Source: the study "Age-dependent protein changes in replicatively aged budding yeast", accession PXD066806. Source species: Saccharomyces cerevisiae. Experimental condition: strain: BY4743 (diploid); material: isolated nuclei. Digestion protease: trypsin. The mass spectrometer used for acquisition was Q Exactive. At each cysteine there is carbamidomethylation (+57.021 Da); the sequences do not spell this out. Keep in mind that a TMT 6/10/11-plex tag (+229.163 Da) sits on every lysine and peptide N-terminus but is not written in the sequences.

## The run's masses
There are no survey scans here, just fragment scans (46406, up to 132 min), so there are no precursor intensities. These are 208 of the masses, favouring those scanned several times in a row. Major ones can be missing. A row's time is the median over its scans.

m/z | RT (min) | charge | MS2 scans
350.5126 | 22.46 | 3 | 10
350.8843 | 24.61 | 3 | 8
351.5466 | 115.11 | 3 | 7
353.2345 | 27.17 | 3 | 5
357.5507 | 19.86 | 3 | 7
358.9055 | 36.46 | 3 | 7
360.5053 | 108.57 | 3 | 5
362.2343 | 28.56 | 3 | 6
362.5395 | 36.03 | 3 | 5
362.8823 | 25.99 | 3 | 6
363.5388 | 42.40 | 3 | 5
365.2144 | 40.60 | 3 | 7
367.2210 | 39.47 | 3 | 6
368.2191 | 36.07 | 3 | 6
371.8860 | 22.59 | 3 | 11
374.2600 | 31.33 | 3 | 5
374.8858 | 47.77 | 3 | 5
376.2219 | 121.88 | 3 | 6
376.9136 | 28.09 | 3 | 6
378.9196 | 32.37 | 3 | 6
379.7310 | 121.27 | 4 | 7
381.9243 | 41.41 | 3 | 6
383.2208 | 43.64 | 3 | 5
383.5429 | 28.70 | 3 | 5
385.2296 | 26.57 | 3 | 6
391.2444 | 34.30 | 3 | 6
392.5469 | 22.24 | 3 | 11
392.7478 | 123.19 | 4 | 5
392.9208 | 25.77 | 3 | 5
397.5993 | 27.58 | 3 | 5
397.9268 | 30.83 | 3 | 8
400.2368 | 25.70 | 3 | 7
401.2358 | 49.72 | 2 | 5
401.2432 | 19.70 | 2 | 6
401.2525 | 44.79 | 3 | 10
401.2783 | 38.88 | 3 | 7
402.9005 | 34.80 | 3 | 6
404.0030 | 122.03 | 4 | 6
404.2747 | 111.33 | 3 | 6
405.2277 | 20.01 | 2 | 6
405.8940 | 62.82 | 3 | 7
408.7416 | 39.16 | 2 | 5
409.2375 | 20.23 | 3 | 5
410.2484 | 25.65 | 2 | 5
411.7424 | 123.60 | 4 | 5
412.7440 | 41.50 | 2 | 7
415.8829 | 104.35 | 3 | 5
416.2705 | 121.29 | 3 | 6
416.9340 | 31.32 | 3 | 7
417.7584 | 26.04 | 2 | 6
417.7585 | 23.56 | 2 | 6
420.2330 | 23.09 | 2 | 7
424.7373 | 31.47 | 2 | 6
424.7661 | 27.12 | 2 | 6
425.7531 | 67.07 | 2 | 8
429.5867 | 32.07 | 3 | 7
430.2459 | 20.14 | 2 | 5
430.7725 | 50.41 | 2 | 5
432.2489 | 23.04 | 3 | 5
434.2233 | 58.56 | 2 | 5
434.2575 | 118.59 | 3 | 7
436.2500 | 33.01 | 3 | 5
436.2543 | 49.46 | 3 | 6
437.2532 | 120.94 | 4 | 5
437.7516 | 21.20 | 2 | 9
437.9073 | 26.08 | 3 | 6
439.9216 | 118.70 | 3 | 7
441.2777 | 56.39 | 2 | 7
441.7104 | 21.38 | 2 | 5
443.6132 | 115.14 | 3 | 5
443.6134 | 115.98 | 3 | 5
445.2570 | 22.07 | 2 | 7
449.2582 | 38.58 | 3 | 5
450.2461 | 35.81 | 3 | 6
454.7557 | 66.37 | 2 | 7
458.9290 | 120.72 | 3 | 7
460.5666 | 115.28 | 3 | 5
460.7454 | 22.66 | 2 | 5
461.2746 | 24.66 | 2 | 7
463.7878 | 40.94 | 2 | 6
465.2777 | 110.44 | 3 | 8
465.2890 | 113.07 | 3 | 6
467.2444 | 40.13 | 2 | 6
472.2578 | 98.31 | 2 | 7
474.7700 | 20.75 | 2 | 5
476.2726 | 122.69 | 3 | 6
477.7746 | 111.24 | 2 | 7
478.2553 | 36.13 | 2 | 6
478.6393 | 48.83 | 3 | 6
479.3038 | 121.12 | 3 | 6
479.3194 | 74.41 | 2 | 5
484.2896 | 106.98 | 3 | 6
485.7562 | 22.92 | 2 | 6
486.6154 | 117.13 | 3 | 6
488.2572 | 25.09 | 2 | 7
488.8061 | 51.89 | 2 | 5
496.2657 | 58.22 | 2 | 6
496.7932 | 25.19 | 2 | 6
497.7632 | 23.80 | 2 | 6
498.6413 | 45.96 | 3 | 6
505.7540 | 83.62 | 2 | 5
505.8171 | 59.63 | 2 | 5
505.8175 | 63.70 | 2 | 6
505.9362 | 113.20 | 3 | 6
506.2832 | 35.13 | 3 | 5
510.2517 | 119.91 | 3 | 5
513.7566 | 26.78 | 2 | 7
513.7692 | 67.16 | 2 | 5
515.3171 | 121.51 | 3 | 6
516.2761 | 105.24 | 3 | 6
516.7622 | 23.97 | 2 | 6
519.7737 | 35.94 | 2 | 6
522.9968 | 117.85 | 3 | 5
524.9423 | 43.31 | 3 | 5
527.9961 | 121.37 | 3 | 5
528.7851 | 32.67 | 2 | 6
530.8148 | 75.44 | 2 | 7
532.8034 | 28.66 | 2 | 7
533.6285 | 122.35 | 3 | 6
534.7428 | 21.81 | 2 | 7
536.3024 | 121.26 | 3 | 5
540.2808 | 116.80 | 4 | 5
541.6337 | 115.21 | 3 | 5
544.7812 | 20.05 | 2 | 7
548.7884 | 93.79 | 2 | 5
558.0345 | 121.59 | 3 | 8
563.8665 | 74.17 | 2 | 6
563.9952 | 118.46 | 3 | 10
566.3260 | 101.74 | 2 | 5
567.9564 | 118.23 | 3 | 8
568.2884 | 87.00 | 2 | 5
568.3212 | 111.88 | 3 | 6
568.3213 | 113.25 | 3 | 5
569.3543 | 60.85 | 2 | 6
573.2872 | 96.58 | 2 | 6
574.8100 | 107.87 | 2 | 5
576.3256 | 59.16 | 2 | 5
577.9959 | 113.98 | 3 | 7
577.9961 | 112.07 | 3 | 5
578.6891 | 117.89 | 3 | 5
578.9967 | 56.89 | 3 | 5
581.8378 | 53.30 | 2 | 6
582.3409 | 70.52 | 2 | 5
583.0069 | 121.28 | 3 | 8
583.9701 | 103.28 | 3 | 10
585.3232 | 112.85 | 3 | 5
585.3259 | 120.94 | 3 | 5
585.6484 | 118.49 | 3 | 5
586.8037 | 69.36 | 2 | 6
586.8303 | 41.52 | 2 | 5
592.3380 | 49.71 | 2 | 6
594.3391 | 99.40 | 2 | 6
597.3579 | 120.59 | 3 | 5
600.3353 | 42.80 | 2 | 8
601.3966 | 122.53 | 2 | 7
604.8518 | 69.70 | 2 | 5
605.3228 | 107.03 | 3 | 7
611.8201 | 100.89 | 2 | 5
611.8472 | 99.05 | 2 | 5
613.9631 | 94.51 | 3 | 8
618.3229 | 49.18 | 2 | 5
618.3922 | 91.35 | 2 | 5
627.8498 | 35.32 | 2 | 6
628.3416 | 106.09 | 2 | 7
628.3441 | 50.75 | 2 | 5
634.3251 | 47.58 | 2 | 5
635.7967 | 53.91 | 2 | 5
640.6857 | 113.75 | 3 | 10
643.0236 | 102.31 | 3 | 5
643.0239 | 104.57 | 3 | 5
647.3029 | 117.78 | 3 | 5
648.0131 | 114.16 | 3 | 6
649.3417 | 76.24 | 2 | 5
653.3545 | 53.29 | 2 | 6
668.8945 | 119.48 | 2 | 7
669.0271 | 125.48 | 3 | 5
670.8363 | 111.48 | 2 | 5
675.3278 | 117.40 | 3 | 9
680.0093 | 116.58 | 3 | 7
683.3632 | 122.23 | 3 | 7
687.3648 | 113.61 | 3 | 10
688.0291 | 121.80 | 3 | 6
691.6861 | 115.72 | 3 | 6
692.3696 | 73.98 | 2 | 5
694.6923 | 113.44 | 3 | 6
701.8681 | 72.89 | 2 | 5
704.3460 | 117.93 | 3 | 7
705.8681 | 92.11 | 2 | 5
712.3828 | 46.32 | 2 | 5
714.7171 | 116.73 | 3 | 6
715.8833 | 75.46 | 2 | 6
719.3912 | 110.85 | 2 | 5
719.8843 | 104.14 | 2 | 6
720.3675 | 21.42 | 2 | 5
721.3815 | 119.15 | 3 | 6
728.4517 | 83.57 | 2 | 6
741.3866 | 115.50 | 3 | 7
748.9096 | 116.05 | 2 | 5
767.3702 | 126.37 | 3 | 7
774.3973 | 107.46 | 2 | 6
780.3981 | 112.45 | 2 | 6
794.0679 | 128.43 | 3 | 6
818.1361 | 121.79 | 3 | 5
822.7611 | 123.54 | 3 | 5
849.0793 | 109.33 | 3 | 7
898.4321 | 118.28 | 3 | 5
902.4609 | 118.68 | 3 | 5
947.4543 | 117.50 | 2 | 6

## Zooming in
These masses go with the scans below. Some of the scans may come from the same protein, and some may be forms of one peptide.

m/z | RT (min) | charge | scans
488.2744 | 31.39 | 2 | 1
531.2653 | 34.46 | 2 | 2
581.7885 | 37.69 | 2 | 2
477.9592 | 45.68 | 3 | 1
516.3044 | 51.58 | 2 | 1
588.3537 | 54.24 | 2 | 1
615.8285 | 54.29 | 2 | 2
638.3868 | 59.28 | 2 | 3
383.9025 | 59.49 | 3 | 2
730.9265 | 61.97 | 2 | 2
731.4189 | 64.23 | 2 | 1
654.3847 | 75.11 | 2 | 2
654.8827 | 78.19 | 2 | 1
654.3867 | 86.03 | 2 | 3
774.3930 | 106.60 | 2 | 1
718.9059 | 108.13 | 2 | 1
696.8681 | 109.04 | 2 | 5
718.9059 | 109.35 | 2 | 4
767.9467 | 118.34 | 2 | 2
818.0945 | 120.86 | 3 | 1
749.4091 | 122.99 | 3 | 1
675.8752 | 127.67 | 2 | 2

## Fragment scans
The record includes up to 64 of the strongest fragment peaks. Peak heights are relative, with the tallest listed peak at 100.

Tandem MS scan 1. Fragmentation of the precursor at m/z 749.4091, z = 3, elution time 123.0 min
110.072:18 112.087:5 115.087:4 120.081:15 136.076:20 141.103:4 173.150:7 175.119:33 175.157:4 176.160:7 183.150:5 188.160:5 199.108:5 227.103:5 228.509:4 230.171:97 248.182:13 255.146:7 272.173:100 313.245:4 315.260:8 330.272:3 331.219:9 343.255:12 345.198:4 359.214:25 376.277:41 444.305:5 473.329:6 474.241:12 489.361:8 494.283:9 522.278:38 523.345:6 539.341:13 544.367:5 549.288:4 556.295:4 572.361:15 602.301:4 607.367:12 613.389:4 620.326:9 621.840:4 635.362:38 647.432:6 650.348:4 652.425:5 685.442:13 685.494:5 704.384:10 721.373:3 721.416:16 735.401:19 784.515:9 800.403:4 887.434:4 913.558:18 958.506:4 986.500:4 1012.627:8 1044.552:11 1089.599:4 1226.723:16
Peptide matches:
#1 EDVFEYKDDSAIK: 0.60
Identified fragments:
* 120.081 = imm. F
* 136.076 = imm. Y
* 230.171 = intact tag
* 331.219 = a1
* 359.214 = b1
* 376.277 = y1
* 474.241 = b2
* 489.361 = y2
* 647.432 = y4
* 800.403 = b9++

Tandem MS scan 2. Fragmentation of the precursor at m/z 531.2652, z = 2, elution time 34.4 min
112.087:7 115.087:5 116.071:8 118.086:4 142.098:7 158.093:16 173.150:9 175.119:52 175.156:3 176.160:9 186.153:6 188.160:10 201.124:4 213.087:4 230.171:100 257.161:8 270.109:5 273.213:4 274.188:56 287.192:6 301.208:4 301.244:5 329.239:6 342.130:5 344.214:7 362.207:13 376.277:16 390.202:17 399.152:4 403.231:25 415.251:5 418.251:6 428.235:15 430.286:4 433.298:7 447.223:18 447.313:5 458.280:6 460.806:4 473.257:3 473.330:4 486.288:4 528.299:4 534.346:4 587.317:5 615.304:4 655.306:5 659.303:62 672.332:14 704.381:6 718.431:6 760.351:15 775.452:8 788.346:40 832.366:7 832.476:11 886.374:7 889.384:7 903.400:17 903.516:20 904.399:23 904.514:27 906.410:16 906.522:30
Peptide matches:
#1 CGPDEVR: 0.95
Identified fragments:
* 112.087 = imm. R-NH3
* 158.093 = y1-NH3
* 175.119 = y1
* 230.171 = intact tag
* 257.161 = y2-NH3
* 270.109 = int GPD
* 274.188 = y2
* 342.130 = int PDE
* 362.207 = a1
* 390.202 = b1
* 399.152 = int GPDE
* 403.231 = y3
* 447.223 = b2
* 655.306 = y6-NH3
* 659.303 = b4
* 672.332 = y6
* 760.351 = a5
* 788.346 = b5

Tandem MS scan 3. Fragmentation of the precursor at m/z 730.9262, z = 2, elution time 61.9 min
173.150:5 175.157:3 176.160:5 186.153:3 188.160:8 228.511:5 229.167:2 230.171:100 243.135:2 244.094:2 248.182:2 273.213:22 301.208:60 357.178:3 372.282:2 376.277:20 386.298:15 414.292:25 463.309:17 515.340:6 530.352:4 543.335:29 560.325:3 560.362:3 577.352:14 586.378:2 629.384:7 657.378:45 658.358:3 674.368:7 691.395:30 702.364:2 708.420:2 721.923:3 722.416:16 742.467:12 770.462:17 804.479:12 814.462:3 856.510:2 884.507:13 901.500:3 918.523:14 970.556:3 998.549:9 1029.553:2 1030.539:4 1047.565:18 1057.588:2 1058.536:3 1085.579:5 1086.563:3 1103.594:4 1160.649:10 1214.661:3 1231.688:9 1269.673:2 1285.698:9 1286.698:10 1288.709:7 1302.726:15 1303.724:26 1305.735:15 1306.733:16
Peptide matches:
#1 AIENINNSK: 0.99
Identified fragments:
* 230.171 = intact tag
* 243.135 = int IE
* 244.094 = int EN
* 273.213 = a1
* 301.208 = b1
* 357.178 = int IEN
* 376.277 = y1
* 386.298 = a2
* 414.292 = b2
* 463.309 = y2
* 515.340 = a3
* 543.335 = b3
* 560.325 = y3-NH3
* 577.352 = y3
* 629.384 = a4
* 657.378 = b4
* 674.368 = y4-NH3
* 691.395 = y4
* 721.923 = parent-H2O++
* 722.416 = parent-NH3++
* 742.467 = a5
* 770.462 = b5
* 804.479 = y5
* 856.510 = a6
* 884.507 = b6
* 901.500 = y6-NH3
* 918.523 = y6
* 970.556 = a7
* 998.549 = b7
* 1029.553 = y7-H2O
* 1030.539 = y7-NH3
* 1047.565 = y7
* 1057.588 = a8
* 1085.579 = b8
* 1160.649 = y8

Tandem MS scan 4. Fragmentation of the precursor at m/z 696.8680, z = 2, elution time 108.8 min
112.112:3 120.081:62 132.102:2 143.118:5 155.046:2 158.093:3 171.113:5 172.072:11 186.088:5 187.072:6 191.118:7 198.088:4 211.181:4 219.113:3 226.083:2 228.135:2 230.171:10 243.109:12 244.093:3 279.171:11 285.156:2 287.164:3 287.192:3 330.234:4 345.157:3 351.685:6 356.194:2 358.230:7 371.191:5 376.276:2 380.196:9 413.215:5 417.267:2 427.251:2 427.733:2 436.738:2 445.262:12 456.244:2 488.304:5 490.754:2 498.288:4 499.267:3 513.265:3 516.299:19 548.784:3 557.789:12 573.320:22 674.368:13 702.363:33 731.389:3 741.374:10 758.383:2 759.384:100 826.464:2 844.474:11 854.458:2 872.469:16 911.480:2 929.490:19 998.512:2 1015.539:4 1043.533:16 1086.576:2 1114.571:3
Peptide matches:
#1 GASAGEGLGNAFL: 0.99
Identified fragments:
* 120.081 = imm. F
* 132.102 = y1
* 143.118 = int GL-CO
* 158.093 = int NA-CO
* 171.113 = int GL
* 172.072 = int GN
* 186.088 = int NA
* 187.072 = int GE
* 191.118 = int AF-CO
* 219.113 = int AF
* 226.083 = int GEG-H2O
* 228.135 = int GLG
* 230.171 = intact tag
* 243.109 = int GNA
* 244.093 = int GEG
* 279.171 = y2
* 285.156 = int LGN
* 287.192 = b1
* 330.234 = a2
* 356.194 = int LGNA
* 358.230 = b2
* 417.267 = a3
* 427.251 = b3-H2O
* 445.262 = b3
* 488.304 = a4
* 498.288 = b4-H2O
* 516.299 = b4
* 573.320 = b5
* 674.368 = a6
* 702.363 = b6
* 731.389 = a7
* 741.374 = b7-H2O
* 759.384 = b7
* 844.474 = a8
* 854.458 = b8-H2O
* 872.469 = b8
* 911.480 = b9-H2O
* 929.490 = b9
* 1015.539 = a10
* 1043.533 = b10
* 1086.576 = a11
* 1114.571 = b11

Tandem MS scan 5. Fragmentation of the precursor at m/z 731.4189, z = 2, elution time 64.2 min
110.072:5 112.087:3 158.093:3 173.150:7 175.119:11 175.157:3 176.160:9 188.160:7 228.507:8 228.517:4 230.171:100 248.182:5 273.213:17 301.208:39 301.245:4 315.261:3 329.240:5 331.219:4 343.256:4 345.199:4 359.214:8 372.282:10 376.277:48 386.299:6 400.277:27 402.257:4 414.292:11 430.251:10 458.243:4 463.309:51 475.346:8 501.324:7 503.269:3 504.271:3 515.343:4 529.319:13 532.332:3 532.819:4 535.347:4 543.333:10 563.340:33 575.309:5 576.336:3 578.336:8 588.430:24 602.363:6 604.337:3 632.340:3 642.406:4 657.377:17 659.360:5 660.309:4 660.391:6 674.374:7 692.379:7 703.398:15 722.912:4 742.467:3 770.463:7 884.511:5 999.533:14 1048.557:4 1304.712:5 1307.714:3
Compared with scan 3, the neutral mass is about 0.99 Da heavier. Shared peaks include that scan's b1, b2, b3, b4, b5, b6, y1 and y2. Moved by the same mass: that scan's b7 to 999.533, y3 to 578.336, y4 to 692.379, y7 to 1048.557.
Peptide matches:
#1 AIENINN(deam)SK: 0.99
Identified fragments:
* 230.171 = intact tag
* 273.213 = a1
* 301.208 = b1
* 376.277 = y1
* 386.299 = a2
* 414.292 = b2
* 463.309 = y2
* 515.343 = a3
* 543.333 = b3
* 578.336 = y3
* 657.377 = b4
* 674.374 = y4-H2O
* 692.379 = y4
* 722.912 = parent-NH3++
* 742.467 = a5
* 770.463 = b5
* 884.511 = b6
* 999.533 = b7
* 1048.557 = y7

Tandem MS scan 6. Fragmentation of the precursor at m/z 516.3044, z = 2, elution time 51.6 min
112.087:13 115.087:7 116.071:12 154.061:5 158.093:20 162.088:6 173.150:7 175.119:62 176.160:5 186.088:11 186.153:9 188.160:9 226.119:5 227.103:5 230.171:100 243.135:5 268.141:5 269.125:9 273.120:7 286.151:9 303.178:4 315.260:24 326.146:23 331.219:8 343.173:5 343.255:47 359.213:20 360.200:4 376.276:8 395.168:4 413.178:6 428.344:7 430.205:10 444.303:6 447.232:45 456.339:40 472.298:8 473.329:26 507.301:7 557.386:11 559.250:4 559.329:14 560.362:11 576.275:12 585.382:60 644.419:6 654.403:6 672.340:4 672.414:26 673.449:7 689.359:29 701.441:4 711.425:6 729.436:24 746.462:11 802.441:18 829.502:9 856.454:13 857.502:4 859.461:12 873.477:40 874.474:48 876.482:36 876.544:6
Peptide matches:
#1 LLESGQR: 0.99
Identified fragments:
* 112.087 = imm. R-NH3
* 158.093 = y1-NH3
* 175.119 = y1
* 186.088 = int GQ
* 230.171 = intact tag
* 243.135 = int LE
* 273.120 = int SGQ
* 286.151 = y2-NH3
* 303.178 = y2
* 315.260 = a1
* 343.173 = y3-NH3
* 343.255 = b1
* 360.200 = y3
* 428.344 = a2
* 430.205 = y4-NH3
* 447.232 = y4
* 456.339 = b2
* 507.301 = parent-H2O++
* 557.386 = a3
* 559.250 = y5-NH3
* 576.275 = y5
* 585.382 = b3
* 644.419 = a4
* 654.403 = b4-H2O
* 672.414 = b4
* 689.359 = y6
* 701.441 = a5
* 711.425 = b5-H2O
* 729.436 = b5
* 829.502 = a6
* 857.502 = b6

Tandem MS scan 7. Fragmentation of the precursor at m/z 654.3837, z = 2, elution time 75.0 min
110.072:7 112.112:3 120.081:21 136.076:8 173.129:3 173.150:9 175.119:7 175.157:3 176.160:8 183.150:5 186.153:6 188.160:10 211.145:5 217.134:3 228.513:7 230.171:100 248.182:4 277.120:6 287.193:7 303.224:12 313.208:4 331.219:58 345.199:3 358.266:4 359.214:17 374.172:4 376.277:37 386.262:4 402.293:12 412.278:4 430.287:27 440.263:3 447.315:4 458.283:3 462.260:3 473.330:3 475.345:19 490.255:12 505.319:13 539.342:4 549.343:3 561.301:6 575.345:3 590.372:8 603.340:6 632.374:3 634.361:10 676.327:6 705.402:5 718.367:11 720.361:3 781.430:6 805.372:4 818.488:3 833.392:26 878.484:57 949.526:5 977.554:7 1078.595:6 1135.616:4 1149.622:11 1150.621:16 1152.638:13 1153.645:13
Peptide matches:
#1 TVPFEEK: 0.99
Identified fragments:
* 120.081 = imm. F
* 230.171 = intact tag
* 303.224 = a1
* 331.219 = b1
* 358.266 = y1-H2O
* 374.172 = int PFE
* 376.277 = y1
* 402.293 = a2
* 412.278 = b2-H2O
* 430.287 = b2
* 505.319 = y2
* 634.361 = y3
* 781.430 = y4
* 878.484 = y5
* 977.554 = y6

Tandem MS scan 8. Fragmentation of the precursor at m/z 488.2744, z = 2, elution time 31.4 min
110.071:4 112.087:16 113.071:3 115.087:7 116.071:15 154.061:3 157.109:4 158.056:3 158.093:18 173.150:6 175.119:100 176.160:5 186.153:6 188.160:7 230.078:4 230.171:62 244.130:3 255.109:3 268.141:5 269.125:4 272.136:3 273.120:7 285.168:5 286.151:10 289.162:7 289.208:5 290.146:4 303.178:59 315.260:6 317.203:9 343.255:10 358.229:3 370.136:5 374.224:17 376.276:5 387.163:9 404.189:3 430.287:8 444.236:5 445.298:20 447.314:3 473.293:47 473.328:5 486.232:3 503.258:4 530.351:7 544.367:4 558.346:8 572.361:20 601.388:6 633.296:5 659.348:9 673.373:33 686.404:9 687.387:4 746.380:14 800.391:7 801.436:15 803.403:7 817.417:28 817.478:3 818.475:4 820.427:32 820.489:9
Peptide matches:
#1 SGVVNDR: 0.99
Identified fragments:
* 112.087 = imm. R-NH3
* 157.109 = y1-H2O
* 158.093 = y1-NH3
* 175.119 = y1
* 230.171 = intact tag
* 272.136 = y2-H2O
* 273.120 = y2-NH3
* 289.208 = a1
* 290.146 = y2
* 317.203 = b1
* 374.224 = b2
* 387.163 = y3-NH3
* 404.189 = y3
* 445.298 = a3
* 473.293 = b3
* 486.232 = y4-NH3
* 503.258 = y4
* 544.367 = a4
* 572.361 = b4
* 659.348 = y6
* 686.404 = b5
* 801.436 = b6

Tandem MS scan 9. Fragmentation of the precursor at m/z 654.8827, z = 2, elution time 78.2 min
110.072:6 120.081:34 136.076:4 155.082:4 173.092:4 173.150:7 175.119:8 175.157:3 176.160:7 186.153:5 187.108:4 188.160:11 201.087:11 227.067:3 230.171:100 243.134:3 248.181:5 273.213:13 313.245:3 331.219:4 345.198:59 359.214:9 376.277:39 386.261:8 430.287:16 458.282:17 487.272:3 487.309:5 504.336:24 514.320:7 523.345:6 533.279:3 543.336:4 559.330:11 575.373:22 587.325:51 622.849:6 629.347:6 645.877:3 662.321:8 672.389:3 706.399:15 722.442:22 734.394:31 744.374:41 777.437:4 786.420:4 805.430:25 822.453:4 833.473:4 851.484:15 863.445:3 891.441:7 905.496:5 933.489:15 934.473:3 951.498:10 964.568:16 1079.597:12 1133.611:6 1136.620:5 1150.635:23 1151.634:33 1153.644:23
Peptide matches:
#1 DIEFAQK: 0.99
Identified fragments:
* 120.081 = imm. F
* 230.171 = intact tag
* 243.134 = int IE
* 345.198 = b1
* 376.277 = y1
* 430.287 = a2
* 458.282 = b2
* 487.309 = y2-NH3
* 504.336 = y2
* 559.330 = a3
* 575.373 = y3
* 587.325 = b3
* 645.877 = parent-H2O++
* 706.399 = a4
* 722.442 = y4
* 734.394 = b4
* 777.437 = a5
* 805.430 = b5
* 833.473 = y5-H2O
* 851.484 = y5
* 905.496 = a6
* 933.489 = b6
* 964.568 = y6

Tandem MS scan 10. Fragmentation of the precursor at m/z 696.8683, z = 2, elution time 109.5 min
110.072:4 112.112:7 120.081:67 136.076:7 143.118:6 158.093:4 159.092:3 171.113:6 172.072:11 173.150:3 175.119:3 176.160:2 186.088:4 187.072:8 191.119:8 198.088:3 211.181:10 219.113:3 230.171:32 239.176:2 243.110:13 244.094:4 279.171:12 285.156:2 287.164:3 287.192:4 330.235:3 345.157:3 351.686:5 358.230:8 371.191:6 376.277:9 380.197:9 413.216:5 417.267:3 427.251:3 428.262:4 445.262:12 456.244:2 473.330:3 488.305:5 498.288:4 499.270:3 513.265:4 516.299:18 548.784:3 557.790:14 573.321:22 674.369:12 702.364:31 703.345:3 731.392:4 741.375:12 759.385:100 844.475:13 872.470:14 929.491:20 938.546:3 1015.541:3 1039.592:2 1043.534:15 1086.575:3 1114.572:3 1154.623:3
The same precursor as scan 4. The peaks in common include that scan's b5, b6, b7, b8, b9, b10, b11 and y2.
Peptide matches:
#1 GASAGEGLGNAFL: 0.99
Identified fragments:
* 120.081 = imm. F
* 143.118 = int GL-CO
* 158.093 = int NA-CO
* 171.113 = int GL
* 172.072 = int GN
* 186.088 = int NA
* 187.072 = int GE
* 191.119 = int AF-CO
* 219.113 = int AF
* 230.171 = intact tag
* 243.110 = int GNA
* 244.094 = int GEG
* 279.171 = y2
* 285.156 = int LGN
* 287.192 = b1
* 330.235 = a2
* 358.230 = b2
* 417.267 = a3
* 427.251 = b3-H2O
* 445.262 = b3
* 488.305 = a4
* 498.288 = b4-H2O
* 516.299 = b4
* 573.321 = b5
* 674.369 = a6
* 702.364 = b6
* 731.392 = a7
* 741.375 = b7-H2O
* 759.385 = b7
* 844.475 = a8
* 872.470 = b8
* 929.491 = b9
* 1015.541 = a10
* 1043.534 = b10
* 1086.575 = a11
* 1114.572 = b11

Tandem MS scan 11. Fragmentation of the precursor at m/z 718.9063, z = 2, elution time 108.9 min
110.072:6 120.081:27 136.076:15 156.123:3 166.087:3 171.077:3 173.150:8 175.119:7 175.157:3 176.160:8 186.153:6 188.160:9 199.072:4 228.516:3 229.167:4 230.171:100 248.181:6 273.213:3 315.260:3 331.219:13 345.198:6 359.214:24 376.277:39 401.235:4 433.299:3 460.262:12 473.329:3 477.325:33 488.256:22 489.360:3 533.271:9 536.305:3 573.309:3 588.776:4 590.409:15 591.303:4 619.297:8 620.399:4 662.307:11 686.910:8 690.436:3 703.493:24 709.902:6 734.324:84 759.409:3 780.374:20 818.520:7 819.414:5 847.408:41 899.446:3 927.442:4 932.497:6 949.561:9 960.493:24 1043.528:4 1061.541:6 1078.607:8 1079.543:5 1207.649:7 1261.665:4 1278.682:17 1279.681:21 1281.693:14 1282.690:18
Peptide matches:
#1 EEMDLITK: 0.99
Identified fragments:
* 230.171 = intact tag
* 331.219 = a1
* 359.214 = b1
* 376.277 = y1
* 460.262 = a2
* 477.325 = y2
* 488.256 = b2
* 590.409 = y3
* 591.303 = a3
* 619.297 = b3
* 703.493 = y4
* 709.902 = parent-H2O++
* 734.324 = b4
* 818.520 = y5
* 819.414 = a5
* 847.408 = b5
* 932.497 = a6
* 949.561 = y6
* 960.493 = b6
* 1043.528 = b7-H2O
* 1061.541 = b7
* 1078.607 = y7

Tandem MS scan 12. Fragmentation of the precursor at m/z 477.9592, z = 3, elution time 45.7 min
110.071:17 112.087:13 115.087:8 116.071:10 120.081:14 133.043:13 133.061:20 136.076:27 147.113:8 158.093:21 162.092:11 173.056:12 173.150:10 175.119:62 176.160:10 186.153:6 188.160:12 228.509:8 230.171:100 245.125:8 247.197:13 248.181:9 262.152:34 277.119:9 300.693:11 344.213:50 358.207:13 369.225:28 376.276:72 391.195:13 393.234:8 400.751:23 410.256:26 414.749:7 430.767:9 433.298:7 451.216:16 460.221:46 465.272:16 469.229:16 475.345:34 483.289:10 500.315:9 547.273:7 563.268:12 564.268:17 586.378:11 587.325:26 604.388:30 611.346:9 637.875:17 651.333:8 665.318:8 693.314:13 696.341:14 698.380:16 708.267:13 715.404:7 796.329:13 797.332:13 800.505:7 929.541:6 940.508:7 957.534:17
Peptide matches:
#1 RGGQSLEVK: 0.99
Identified fragments:
* 112.087 = imm. R-NH3
* 230.171 = intact tag
* 358.207 = b5++
* 376.276 = y1
* 414.749 = b6++
* 475.345 = y2
* 483.289 = b3-NH3
* 500.315 = b3
* 586.378 = y3-H2O
* 604.388 = y3
* 611.346 = b4-NH3
* 698.380 = b5-NH3
* 715.404 = b5
* 929.541 = a7
* 940.508 = b7-NH3
* 957.534 = b7

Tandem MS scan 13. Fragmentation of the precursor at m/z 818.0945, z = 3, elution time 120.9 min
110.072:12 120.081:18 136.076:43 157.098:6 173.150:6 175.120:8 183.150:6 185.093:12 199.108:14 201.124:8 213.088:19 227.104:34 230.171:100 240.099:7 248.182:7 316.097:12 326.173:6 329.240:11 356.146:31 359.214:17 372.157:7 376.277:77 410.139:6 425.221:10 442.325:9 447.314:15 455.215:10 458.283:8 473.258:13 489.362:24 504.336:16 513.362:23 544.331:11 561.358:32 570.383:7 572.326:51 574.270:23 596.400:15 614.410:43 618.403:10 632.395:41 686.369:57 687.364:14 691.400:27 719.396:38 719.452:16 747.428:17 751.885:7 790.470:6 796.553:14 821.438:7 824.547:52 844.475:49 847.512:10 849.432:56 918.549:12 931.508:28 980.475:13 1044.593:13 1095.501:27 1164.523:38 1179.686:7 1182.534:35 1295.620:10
Peptide matches:
#1 ENVNYMDSIIISPDAGGAK: 0.99
Identified fragments:
* 136.076 = imm. Y
* 157.098 = int SP-CO
* 185.093 = int SP
* 201.124 = int SI
* 213.088 = int PD
* 230.171 = intact tag
* 359.214 = b1
* 376.277 = y1
* 410.139 = int YMD
* 447.314 = y2
* 473.258 = b2
* 504.336 = y3
* 544.331 = a3
* 561.358 = y4
* 572.326 = b3
* 632.395 = y5
* 686.369 = b4
* 747.428 = y6
* 821.438 = a5
* 844.475 = y7
* 849.432 = b5
* 931.508 = y8
* 980.475 = b6
* 1044.593 = y9
* 1095.501 = b7
* 1164.523 = b8-H2O
* 1182.534 = b8
* 1295.620 = b9

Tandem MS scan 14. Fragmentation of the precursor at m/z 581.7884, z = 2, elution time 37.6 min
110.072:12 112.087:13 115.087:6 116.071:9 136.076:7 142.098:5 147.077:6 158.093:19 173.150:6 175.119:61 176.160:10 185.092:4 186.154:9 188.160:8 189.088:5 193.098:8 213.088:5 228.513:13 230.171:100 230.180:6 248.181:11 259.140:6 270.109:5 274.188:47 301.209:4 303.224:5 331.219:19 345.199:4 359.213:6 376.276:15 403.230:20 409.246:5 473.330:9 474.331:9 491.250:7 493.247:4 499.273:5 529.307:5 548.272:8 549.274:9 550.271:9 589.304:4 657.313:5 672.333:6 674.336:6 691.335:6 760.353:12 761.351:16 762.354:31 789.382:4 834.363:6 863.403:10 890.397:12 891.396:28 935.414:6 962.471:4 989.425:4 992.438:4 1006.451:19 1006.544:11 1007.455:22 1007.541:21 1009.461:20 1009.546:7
Compared with scan 2, the neutral mass is about 101.05 Da heavier. Shared peaks include scan 2's y1, y2, y3 and y6. Moved by the same mass: that scan's b1 to 491.250 (b2 here), b2 to 548.272 (b3 here), b4 to 760.353 (b5 here).
Peptide matches:
#1 TCGPDEVR: 0.99
Identified fragments:
* 112.087 = imm. R-NH3
* 158.093 = y1-NH3
* 175.119 = y1
* 230.171 = intact tag
* 270.109 = int GPD
* 274.188 = y2
* 303.224 = a1
* 331.219 = b1
* 403.230 = y3
* 491.250 = b2
* 548.272 = b3
* 672.333 = y6
* 760.353 = b5

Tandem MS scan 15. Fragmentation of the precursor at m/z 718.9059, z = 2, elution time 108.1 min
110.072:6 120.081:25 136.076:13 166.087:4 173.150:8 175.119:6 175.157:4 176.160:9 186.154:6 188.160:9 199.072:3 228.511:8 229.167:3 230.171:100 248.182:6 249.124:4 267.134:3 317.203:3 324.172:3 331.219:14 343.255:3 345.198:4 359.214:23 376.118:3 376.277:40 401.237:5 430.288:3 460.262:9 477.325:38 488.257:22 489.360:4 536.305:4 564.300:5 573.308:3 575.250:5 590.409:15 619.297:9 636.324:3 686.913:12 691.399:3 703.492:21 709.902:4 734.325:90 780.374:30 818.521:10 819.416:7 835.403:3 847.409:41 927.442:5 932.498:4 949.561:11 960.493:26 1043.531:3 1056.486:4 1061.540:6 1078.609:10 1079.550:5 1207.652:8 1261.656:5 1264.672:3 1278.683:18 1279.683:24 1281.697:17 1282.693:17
Same precursor as scan 11. Recurring here: scan 11's b7, y1, y2, y3, y4, y5, y6 and y7.
Peptide matches:
#1 EEMDLITK: 0.99
Identified fragments:
* 230.171 = intact tag
* 331.219 = a1
* 359.214 = b1
* 376.118 = int EMD
* 376.277 = y1
* 460.262 = a2
* 477.325 = y2
* 488.257 = b2
* 590.409 = y3
* 619.297 = b3
* 703.492 = y4
* 709.902 = parent-H2O++
* 734.325 = b4
* 818.521 = y5
* 819.416 = a5
* 847.409 = b5
* 932.498 = a6
* 949.561 = y6
* 960.493 = b6
* 1043.531 = b7-H2O
* 1061.540 = b7
* 1078.609 = y7

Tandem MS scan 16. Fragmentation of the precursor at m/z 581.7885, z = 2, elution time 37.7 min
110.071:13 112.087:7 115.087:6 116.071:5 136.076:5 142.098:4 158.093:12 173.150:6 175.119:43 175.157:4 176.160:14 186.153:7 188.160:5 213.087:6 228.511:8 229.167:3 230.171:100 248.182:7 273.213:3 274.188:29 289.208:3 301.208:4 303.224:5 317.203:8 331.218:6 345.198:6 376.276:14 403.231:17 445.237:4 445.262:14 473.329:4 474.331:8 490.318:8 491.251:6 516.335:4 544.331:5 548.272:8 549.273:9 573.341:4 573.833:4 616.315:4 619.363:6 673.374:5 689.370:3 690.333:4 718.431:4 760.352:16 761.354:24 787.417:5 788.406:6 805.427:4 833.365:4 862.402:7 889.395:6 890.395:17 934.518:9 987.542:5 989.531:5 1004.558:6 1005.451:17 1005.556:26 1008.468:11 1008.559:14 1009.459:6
The same precursor as scan 14 and at about the same time. Recurring here: that scan's b1, b2, b3, b5, y1, y2 and y3.
Peptide matches:
#1 TCGPDEVR: 0.99
Identified fragments:
* 112.087 = imm. R-NH3
* 158.093 = y1-NH3
* 175.119 = y1
* 230.171 = intact tag
* 274.188 = y2
* 303.224 = a1
* 331.218 = b1
* 403.231 = y3
* 491.251 = b2
* 548.272 = b3
* 760.352 = b5
* 889.395 = b6

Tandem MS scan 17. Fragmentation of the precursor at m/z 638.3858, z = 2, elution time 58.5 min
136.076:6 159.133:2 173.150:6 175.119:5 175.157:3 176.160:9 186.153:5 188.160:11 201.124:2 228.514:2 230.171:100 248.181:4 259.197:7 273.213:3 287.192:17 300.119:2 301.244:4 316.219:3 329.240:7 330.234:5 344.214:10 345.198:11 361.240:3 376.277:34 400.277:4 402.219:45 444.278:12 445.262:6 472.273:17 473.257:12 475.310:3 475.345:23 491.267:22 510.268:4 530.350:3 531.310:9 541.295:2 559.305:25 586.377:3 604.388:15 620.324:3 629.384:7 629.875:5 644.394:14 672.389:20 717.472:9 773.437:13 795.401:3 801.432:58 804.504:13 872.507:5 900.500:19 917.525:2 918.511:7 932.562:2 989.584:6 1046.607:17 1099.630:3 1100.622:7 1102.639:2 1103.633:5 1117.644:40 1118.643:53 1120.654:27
Relative to scan 12, the neutral mass is about 156.10 Da lighter. Recurring here: that scan's y1, y2 and y3. Moved by the same mass: that scan's b3 to 344.214 (b2 here), b5 to 559.305 (b4 here), b7 to 801.432 (b6 here).
Peptide matches:
#1 GGQSLEVK: 0.99
Identified fragments:
* 230.171 = intact tag
* 259.197 = a1
* 287.192 = b1
* 316.219 = a2
* 344.214 = b2
* 376.277 = y1
* 444.278 = a3
* 472.273 = b3
* 475.345 = y2
* 531.310 = a4
* 541.295 = b4-H2O
* 559.305 = b4
* 586.377 = y3-H2O
* 604.388 = y3
* 629.384 = parent-H2O++
* 629.875 = parent-NH3++
* 644.394 = a5
* 672.389 = b5
* 717.472 = y4
* 773.437 = a6
* 801.432 = b6
* 804.504 = y5
* 872.507 = a7
* 900.500 = b7
* 932.562 = y6
* 989.584 = y7

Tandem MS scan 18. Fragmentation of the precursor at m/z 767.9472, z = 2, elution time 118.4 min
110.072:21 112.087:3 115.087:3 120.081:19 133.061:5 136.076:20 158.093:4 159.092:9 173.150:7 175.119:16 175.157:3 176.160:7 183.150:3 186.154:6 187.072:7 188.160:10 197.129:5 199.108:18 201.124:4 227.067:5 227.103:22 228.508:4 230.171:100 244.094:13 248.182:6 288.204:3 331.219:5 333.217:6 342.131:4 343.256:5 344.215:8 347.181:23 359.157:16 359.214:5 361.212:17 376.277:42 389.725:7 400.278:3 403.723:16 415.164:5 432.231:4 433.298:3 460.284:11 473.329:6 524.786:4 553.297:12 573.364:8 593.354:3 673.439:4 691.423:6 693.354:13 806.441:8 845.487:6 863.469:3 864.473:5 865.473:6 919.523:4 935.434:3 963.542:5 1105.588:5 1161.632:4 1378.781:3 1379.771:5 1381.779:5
Peptide matches:
#1 MVLVGDVTDK: 0.99
Identified fragments:
* 230.171 = intact tag
* 333.217 = a1
* 361.212 = b1
* 376.277 = y1
* 403.723 = y5++
* 432.231 = y6++
* 460.284 = b2
* 573.364 = b3
* 691.423 = y4
* 806.441 = y5
* 863.469 = y6

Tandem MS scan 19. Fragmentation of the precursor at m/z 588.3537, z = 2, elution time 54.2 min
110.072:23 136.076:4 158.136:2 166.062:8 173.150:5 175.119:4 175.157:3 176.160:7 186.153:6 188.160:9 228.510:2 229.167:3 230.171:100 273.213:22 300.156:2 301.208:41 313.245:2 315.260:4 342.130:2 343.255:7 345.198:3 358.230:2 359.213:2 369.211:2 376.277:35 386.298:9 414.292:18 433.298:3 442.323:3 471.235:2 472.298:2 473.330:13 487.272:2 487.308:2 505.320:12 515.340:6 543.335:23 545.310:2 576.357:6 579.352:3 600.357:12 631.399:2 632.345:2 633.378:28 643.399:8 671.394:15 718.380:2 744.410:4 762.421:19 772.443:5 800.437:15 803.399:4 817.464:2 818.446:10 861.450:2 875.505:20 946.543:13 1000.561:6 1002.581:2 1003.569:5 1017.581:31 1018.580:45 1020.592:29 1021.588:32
Peptide matches:
#1 ALEGAEK: 0.90
Identified fragments:
* 230.171 = intact tag
* 273.213 = a1
* 300.156 = int LEG
* 301.208 = b1
* 376.277 = y1
* 386.298 = a2
* 414.292 = b2
* 487.308 = y2-H2O
* 505.320 = y2
* 515.340 = a3
* 543.335 = b3
* 576.357 = y3
* 579.352 = parent-H2O++
* 600.357 = b4
* 633.378 = y4
* 643.399 = a5
* 671.394 = b5
* 744.410 = y5-H2O
* 762.421 = y5
* 772.443 = a6
* 800.437 = b6
* 875.505 = y6

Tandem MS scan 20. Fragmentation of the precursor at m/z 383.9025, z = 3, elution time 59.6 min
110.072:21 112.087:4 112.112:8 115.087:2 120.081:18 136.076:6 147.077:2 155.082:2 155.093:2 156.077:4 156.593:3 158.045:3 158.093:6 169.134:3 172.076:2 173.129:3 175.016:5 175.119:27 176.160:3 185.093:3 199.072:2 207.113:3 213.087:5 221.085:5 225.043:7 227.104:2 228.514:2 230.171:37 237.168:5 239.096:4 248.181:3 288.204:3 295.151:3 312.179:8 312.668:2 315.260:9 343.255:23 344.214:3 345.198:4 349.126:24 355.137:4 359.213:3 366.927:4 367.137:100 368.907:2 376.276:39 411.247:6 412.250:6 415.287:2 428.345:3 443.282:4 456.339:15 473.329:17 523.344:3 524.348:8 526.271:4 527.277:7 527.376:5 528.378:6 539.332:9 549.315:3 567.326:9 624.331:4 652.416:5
Peptide matches:
#1 LLAPDVHR: 0.99
Identified fragments:
* 110.072 = imm. H
* 112.087 = imm. R-NH3
* 156.593 = y2++
* 158.093 = y1-NH3
* 175.119 = y1
* 230.171 = intact tag
* 295.151 = y2-NH3
* 312.179 = y2
* 315.260 = a1
* 343.255 = b1
* 411.247 = y3
* 428.345 = a2
* 456.339 = b2
* 526.271 = y4
* 527.376 = b3

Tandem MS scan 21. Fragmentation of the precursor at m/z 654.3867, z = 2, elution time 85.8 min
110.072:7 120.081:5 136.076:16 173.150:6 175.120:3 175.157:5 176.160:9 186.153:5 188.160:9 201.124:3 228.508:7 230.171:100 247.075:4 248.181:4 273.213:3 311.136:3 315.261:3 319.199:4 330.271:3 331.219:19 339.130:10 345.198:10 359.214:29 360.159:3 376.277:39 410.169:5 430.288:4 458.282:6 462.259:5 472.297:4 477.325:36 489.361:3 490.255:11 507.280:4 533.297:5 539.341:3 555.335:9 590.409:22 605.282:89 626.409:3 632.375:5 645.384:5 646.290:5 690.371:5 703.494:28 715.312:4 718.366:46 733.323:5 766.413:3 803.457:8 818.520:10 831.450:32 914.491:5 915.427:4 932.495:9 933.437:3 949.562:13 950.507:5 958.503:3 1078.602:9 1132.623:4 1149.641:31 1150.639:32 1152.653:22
Compared with scan 15, the neutral mass is about 129.04 Da lighter. Recurring here: scan 15's b1, y1, y2, y3, y4, y5 and y6. Shifted by that mass: scan 15's b3 to 490.255 (b2 here), b4 to 605.282 (b3 here), b5 to 718.366 (b4 here), b6 to 831.450 (b5 here), b7 to 932.495 (b6 here).
Peptide matches:
#1 EMDLITK: 0.99
Identified fragments:
* 230.171 = intact tag
* 247.075 = int MD
* 331.219 = a1
* 359.214 = b1
* 360.159 = int MDL
* 376.277 = y1
* 462.259 = a2
* 477.325 = y2
* 490.255 = b2
* 590.409 = y3
* 605.282 = b3
* 645.384 = parent-H2O++
* 690.371 = a4
* 703.494 = y4
* 718.366 = b4
* 803.457 = a5
* 818.520 = y5
* 831.450 = b5
* 914.491 = b6-H2O
* 932.495 = b6
* 949.562 = y6

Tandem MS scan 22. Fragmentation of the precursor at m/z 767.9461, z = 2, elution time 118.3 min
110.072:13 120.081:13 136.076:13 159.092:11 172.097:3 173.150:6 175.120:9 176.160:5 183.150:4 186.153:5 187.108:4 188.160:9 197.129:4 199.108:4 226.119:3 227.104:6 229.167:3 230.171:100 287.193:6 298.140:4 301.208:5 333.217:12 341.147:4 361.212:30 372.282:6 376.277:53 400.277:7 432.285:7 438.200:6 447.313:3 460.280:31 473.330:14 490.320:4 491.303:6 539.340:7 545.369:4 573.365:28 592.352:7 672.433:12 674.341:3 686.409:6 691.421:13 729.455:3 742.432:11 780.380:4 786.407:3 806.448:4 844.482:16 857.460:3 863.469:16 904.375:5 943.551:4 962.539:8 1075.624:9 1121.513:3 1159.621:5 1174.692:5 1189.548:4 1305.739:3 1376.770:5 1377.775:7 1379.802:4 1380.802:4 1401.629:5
The same precursor as scan 18 and at about the same time. Recurring here: that scan's b1, b2, b3, y1, y4, y5 and y6.
Peptide matches:
#1 MVLVGDVTDK: 0.99
Identified fragments:
* 230.171 = intact tag
* 333.217 = a1
* 361.212 = b1
* 376.277 = y1
* 432.285 = a2
* 460.280 = b2
* 491.303 = y2
* 545.369 = a3
* 573.365 = b3
* 592.352 = y3
* 672.433 = b4
* 691.421 = y4
* 729.455 = b5
* 806.448 = y5
* 844.482 = b6
* 863.469 = y6
* 943.551 = b7
* 962.539 = y7
* 1075.624 = y8
* 1159.621 = b9
* 1174.692 = y9

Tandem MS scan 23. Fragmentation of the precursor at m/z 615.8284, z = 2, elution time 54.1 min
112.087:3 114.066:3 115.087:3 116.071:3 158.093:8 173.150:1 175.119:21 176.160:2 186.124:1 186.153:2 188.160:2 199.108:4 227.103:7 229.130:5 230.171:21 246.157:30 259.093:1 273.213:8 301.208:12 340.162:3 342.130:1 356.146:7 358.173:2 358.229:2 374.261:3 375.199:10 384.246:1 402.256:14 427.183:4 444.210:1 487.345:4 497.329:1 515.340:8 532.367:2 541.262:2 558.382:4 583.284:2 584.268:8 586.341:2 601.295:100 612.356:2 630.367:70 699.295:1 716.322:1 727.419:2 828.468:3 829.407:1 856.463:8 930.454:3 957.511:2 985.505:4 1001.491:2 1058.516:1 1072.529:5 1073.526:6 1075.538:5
Peptide matches:
#1 ATIDPEEAR: 0.99
Identified fragments:
* 112.087 = imm. R-NH3
* 158.093 = y1-NH3
* 175.119 = y1
* 199.108 = int PE-CO
* 227.103 = int PE
* 229.130 = y2-NH3
* 230.171 = intact tag
* 246.157 = y2
* 259.093 = int EE
* 273.213 = a1
* 301.208 = b1
* 342.130 = int DPE
* 356.146 = int PEE
* 358.173 = y3-NH3
* 374.261 = a2
* 375.199 = y3
* 384.246 = b2-H2O
* 402.256 = b2
* 427.183 = int PEEA
* 487.345 = a3
* 497.329 = b3-H2O
* 515.340 = b3
* 583.284 = y5-H2O
* 584.268 = y5-NH3
* 601.295 = y5
* 612.356 = b4-H2O
* 630.367 = b4
* 699.295 = y6-NH3
* 716.322 = y6
* 727.419 = b5
* 828.468 = a6
* 829.407 = y7
* 856.463 = b6
* 930.454 = y8
* 957.511 = a7
* 985.505 = b7

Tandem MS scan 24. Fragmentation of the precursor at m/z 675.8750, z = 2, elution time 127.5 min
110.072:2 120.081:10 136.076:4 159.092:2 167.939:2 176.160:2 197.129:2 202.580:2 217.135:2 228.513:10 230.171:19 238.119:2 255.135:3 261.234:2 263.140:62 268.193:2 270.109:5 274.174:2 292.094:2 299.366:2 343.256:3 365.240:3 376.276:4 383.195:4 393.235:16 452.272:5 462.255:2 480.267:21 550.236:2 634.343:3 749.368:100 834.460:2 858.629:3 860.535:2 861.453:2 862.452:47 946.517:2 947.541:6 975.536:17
Peptide matches:
#1 YSPGDLIIPF: 0.99
Identified fragments:
* 120.081 = imm. F
* 136.076 = imm. Y
* 230.171 = intact tag
* 263.140 = y2
* 270.109 = int PGD
* 365.240 = a1
* 383.195 = int PGDL
* 393.235 = b1
* 452.272 = a2
* 462.255 = b2-H2O
* 480.267 = b2
* 634.343 = b4
* 749.368 = b5
* 834.460 = a6
* 862.452 = b6
* 947.541 = a7
* 975.536 = b7

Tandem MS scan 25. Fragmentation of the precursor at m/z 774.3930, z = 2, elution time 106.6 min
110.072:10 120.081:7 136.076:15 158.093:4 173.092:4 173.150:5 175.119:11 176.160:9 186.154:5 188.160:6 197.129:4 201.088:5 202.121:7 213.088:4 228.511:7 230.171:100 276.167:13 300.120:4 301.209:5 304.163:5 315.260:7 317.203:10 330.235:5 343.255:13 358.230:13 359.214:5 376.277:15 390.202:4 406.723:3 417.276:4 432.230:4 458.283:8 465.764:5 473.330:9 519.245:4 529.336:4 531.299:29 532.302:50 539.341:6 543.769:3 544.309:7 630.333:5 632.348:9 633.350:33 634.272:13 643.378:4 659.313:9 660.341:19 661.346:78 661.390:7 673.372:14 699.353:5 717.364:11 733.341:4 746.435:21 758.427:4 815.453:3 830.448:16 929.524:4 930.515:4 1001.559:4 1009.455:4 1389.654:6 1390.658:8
Peptide matches:
#1 CEDVFEYK: 0.90
Identified fragments:
* 120.081 = imm. F
* 136.076 = imm. Y
* 230.171 = intact tag
* 376.277 = y1
* 390.202 = b1
* 519.245 = b2
* 539.341 = y2
* 634.272 = b3
* 733.341 = b4
* 815.453 = y4
* 1009.455 = b6

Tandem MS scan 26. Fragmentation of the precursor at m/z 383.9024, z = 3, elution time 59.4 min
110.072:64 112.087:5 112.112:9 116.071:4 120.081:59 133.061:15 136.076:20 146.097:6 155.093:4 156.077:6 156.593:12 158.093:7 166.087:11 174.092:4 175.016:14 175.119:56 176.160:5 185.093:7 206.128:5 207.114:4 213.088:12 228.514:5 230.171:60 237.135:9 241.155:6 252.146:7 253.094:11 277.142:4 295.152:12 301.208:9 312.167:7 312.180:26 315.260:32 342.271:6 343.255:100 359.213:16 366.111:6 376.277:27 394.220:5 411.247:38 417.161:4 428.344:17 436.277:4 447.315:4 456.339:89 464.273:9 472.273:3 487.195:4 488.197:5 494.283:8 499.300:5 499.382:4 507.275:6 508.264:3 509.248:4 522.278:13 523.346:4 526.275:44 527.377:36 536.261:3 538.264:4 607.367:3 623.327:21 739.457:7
The same precursor as scan 20 and at about the same time. Shared peaks include scan 20's b1, b2, b3, y1, y2, y2++, y3 and y4.
Peptide matches:
#1 LLAPDVHR: 0.99
Identified fragments:
* 110.072 = imm. H
* 112.087 = imm. R-NH3
* 156.593 = y2++
* 158.093 = y1-NH3
* 175.119 = y1
* 185.093 = int PD-CO
* 206.128 = y3++
* 213.088 = int PD
* 230.171 = intact tag
* 237.135 = int VH
* 295.152 = y2-NH3
* 312.167 = y5++
* 312.180 = y2
* 315.260 = a1
* 343.255 = b1
* 394.220 = y3-NH3
* 411.247 = y3
* 428.344 = a2
* 456.339 = b2
* 499.382 = a3
* 508.264 = y4-H2O
* 509.248 = y4-NH3
* 526.275 = y4
* 527.377 = b3
* 623.327 = y5
* 739.457 = b5

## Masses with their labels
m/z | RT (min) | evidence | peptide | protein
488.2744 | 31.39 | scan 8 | SGVVNDR | PRS3
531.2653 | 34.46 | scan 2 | CGPDEVR | OLA1
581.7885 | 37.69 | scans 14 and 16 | TCGPDEVR | OLA1
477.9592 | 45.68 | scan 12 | RGGQSLEVK | OLA1
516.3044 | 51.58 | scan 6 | LLESGQR | OLA1
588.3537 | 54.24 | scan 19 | ALEGAEK | OLA1
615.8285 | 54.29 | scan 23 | ATIDPEEAR | OLA1
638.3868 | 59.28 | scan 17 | GGQSLEVK | OLA1
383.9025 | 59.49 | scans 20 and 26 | LLAPDVHR | PRS3
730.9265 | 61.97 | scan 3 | AIENINNSK | PRS3
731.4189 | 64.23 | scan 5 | AIENINN(deam)SK | PRS3
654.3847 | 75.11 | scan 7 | TVPFEEK | PRS3
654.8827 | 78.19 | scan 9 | DIEFAQK | OLA1
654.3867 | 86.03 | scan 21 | EMDLITK | OLA1
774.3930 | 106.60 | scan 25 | CEDVFEYK | OLA1
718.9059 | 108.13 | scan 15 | EEMDLITK | OLA1
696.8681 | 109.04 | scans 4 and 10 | GASAGEGLGNAFL | OLA1
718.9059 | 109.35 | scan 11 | EEMDLITK | OLA1
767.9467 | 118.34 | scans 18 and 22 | MVLVGDVTDK | PRS3
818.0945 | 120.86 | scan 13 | ENVNYMDSIIISPDAGGAK | PRS3
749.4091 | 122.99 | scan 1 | EDVFEYKDDSAIK (uncertain) | OLA1, if the peptide is right
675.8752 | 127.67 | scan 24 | YSPGDLIIPF | OLA1

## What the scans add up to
- Scans 2, 4, 6, 9, 10, 11, 12, 14, 15, 16, 17, 19, 21, 23, 24 and 25: 13 peptides of Obg-like ATPase 1 (OLA1, P38219). These scans cover residues 54-62, 99-111, 156-169, 173-181, 185-192, 196-202, 256-265, 312-319 and 352-359 of its 394 residues. Scan 1 may belong here too.
- Scans 3, 5, 7, 8, 13, 18, 20, 22 and 26: 6 peptides of Ribose-phosphate pyrophosphokinase 3 (PRS3, P38689). These scans cover residues 8-15, 63-69, 160-178, 207-216, 259-267 and 276-282 of its 320 residues.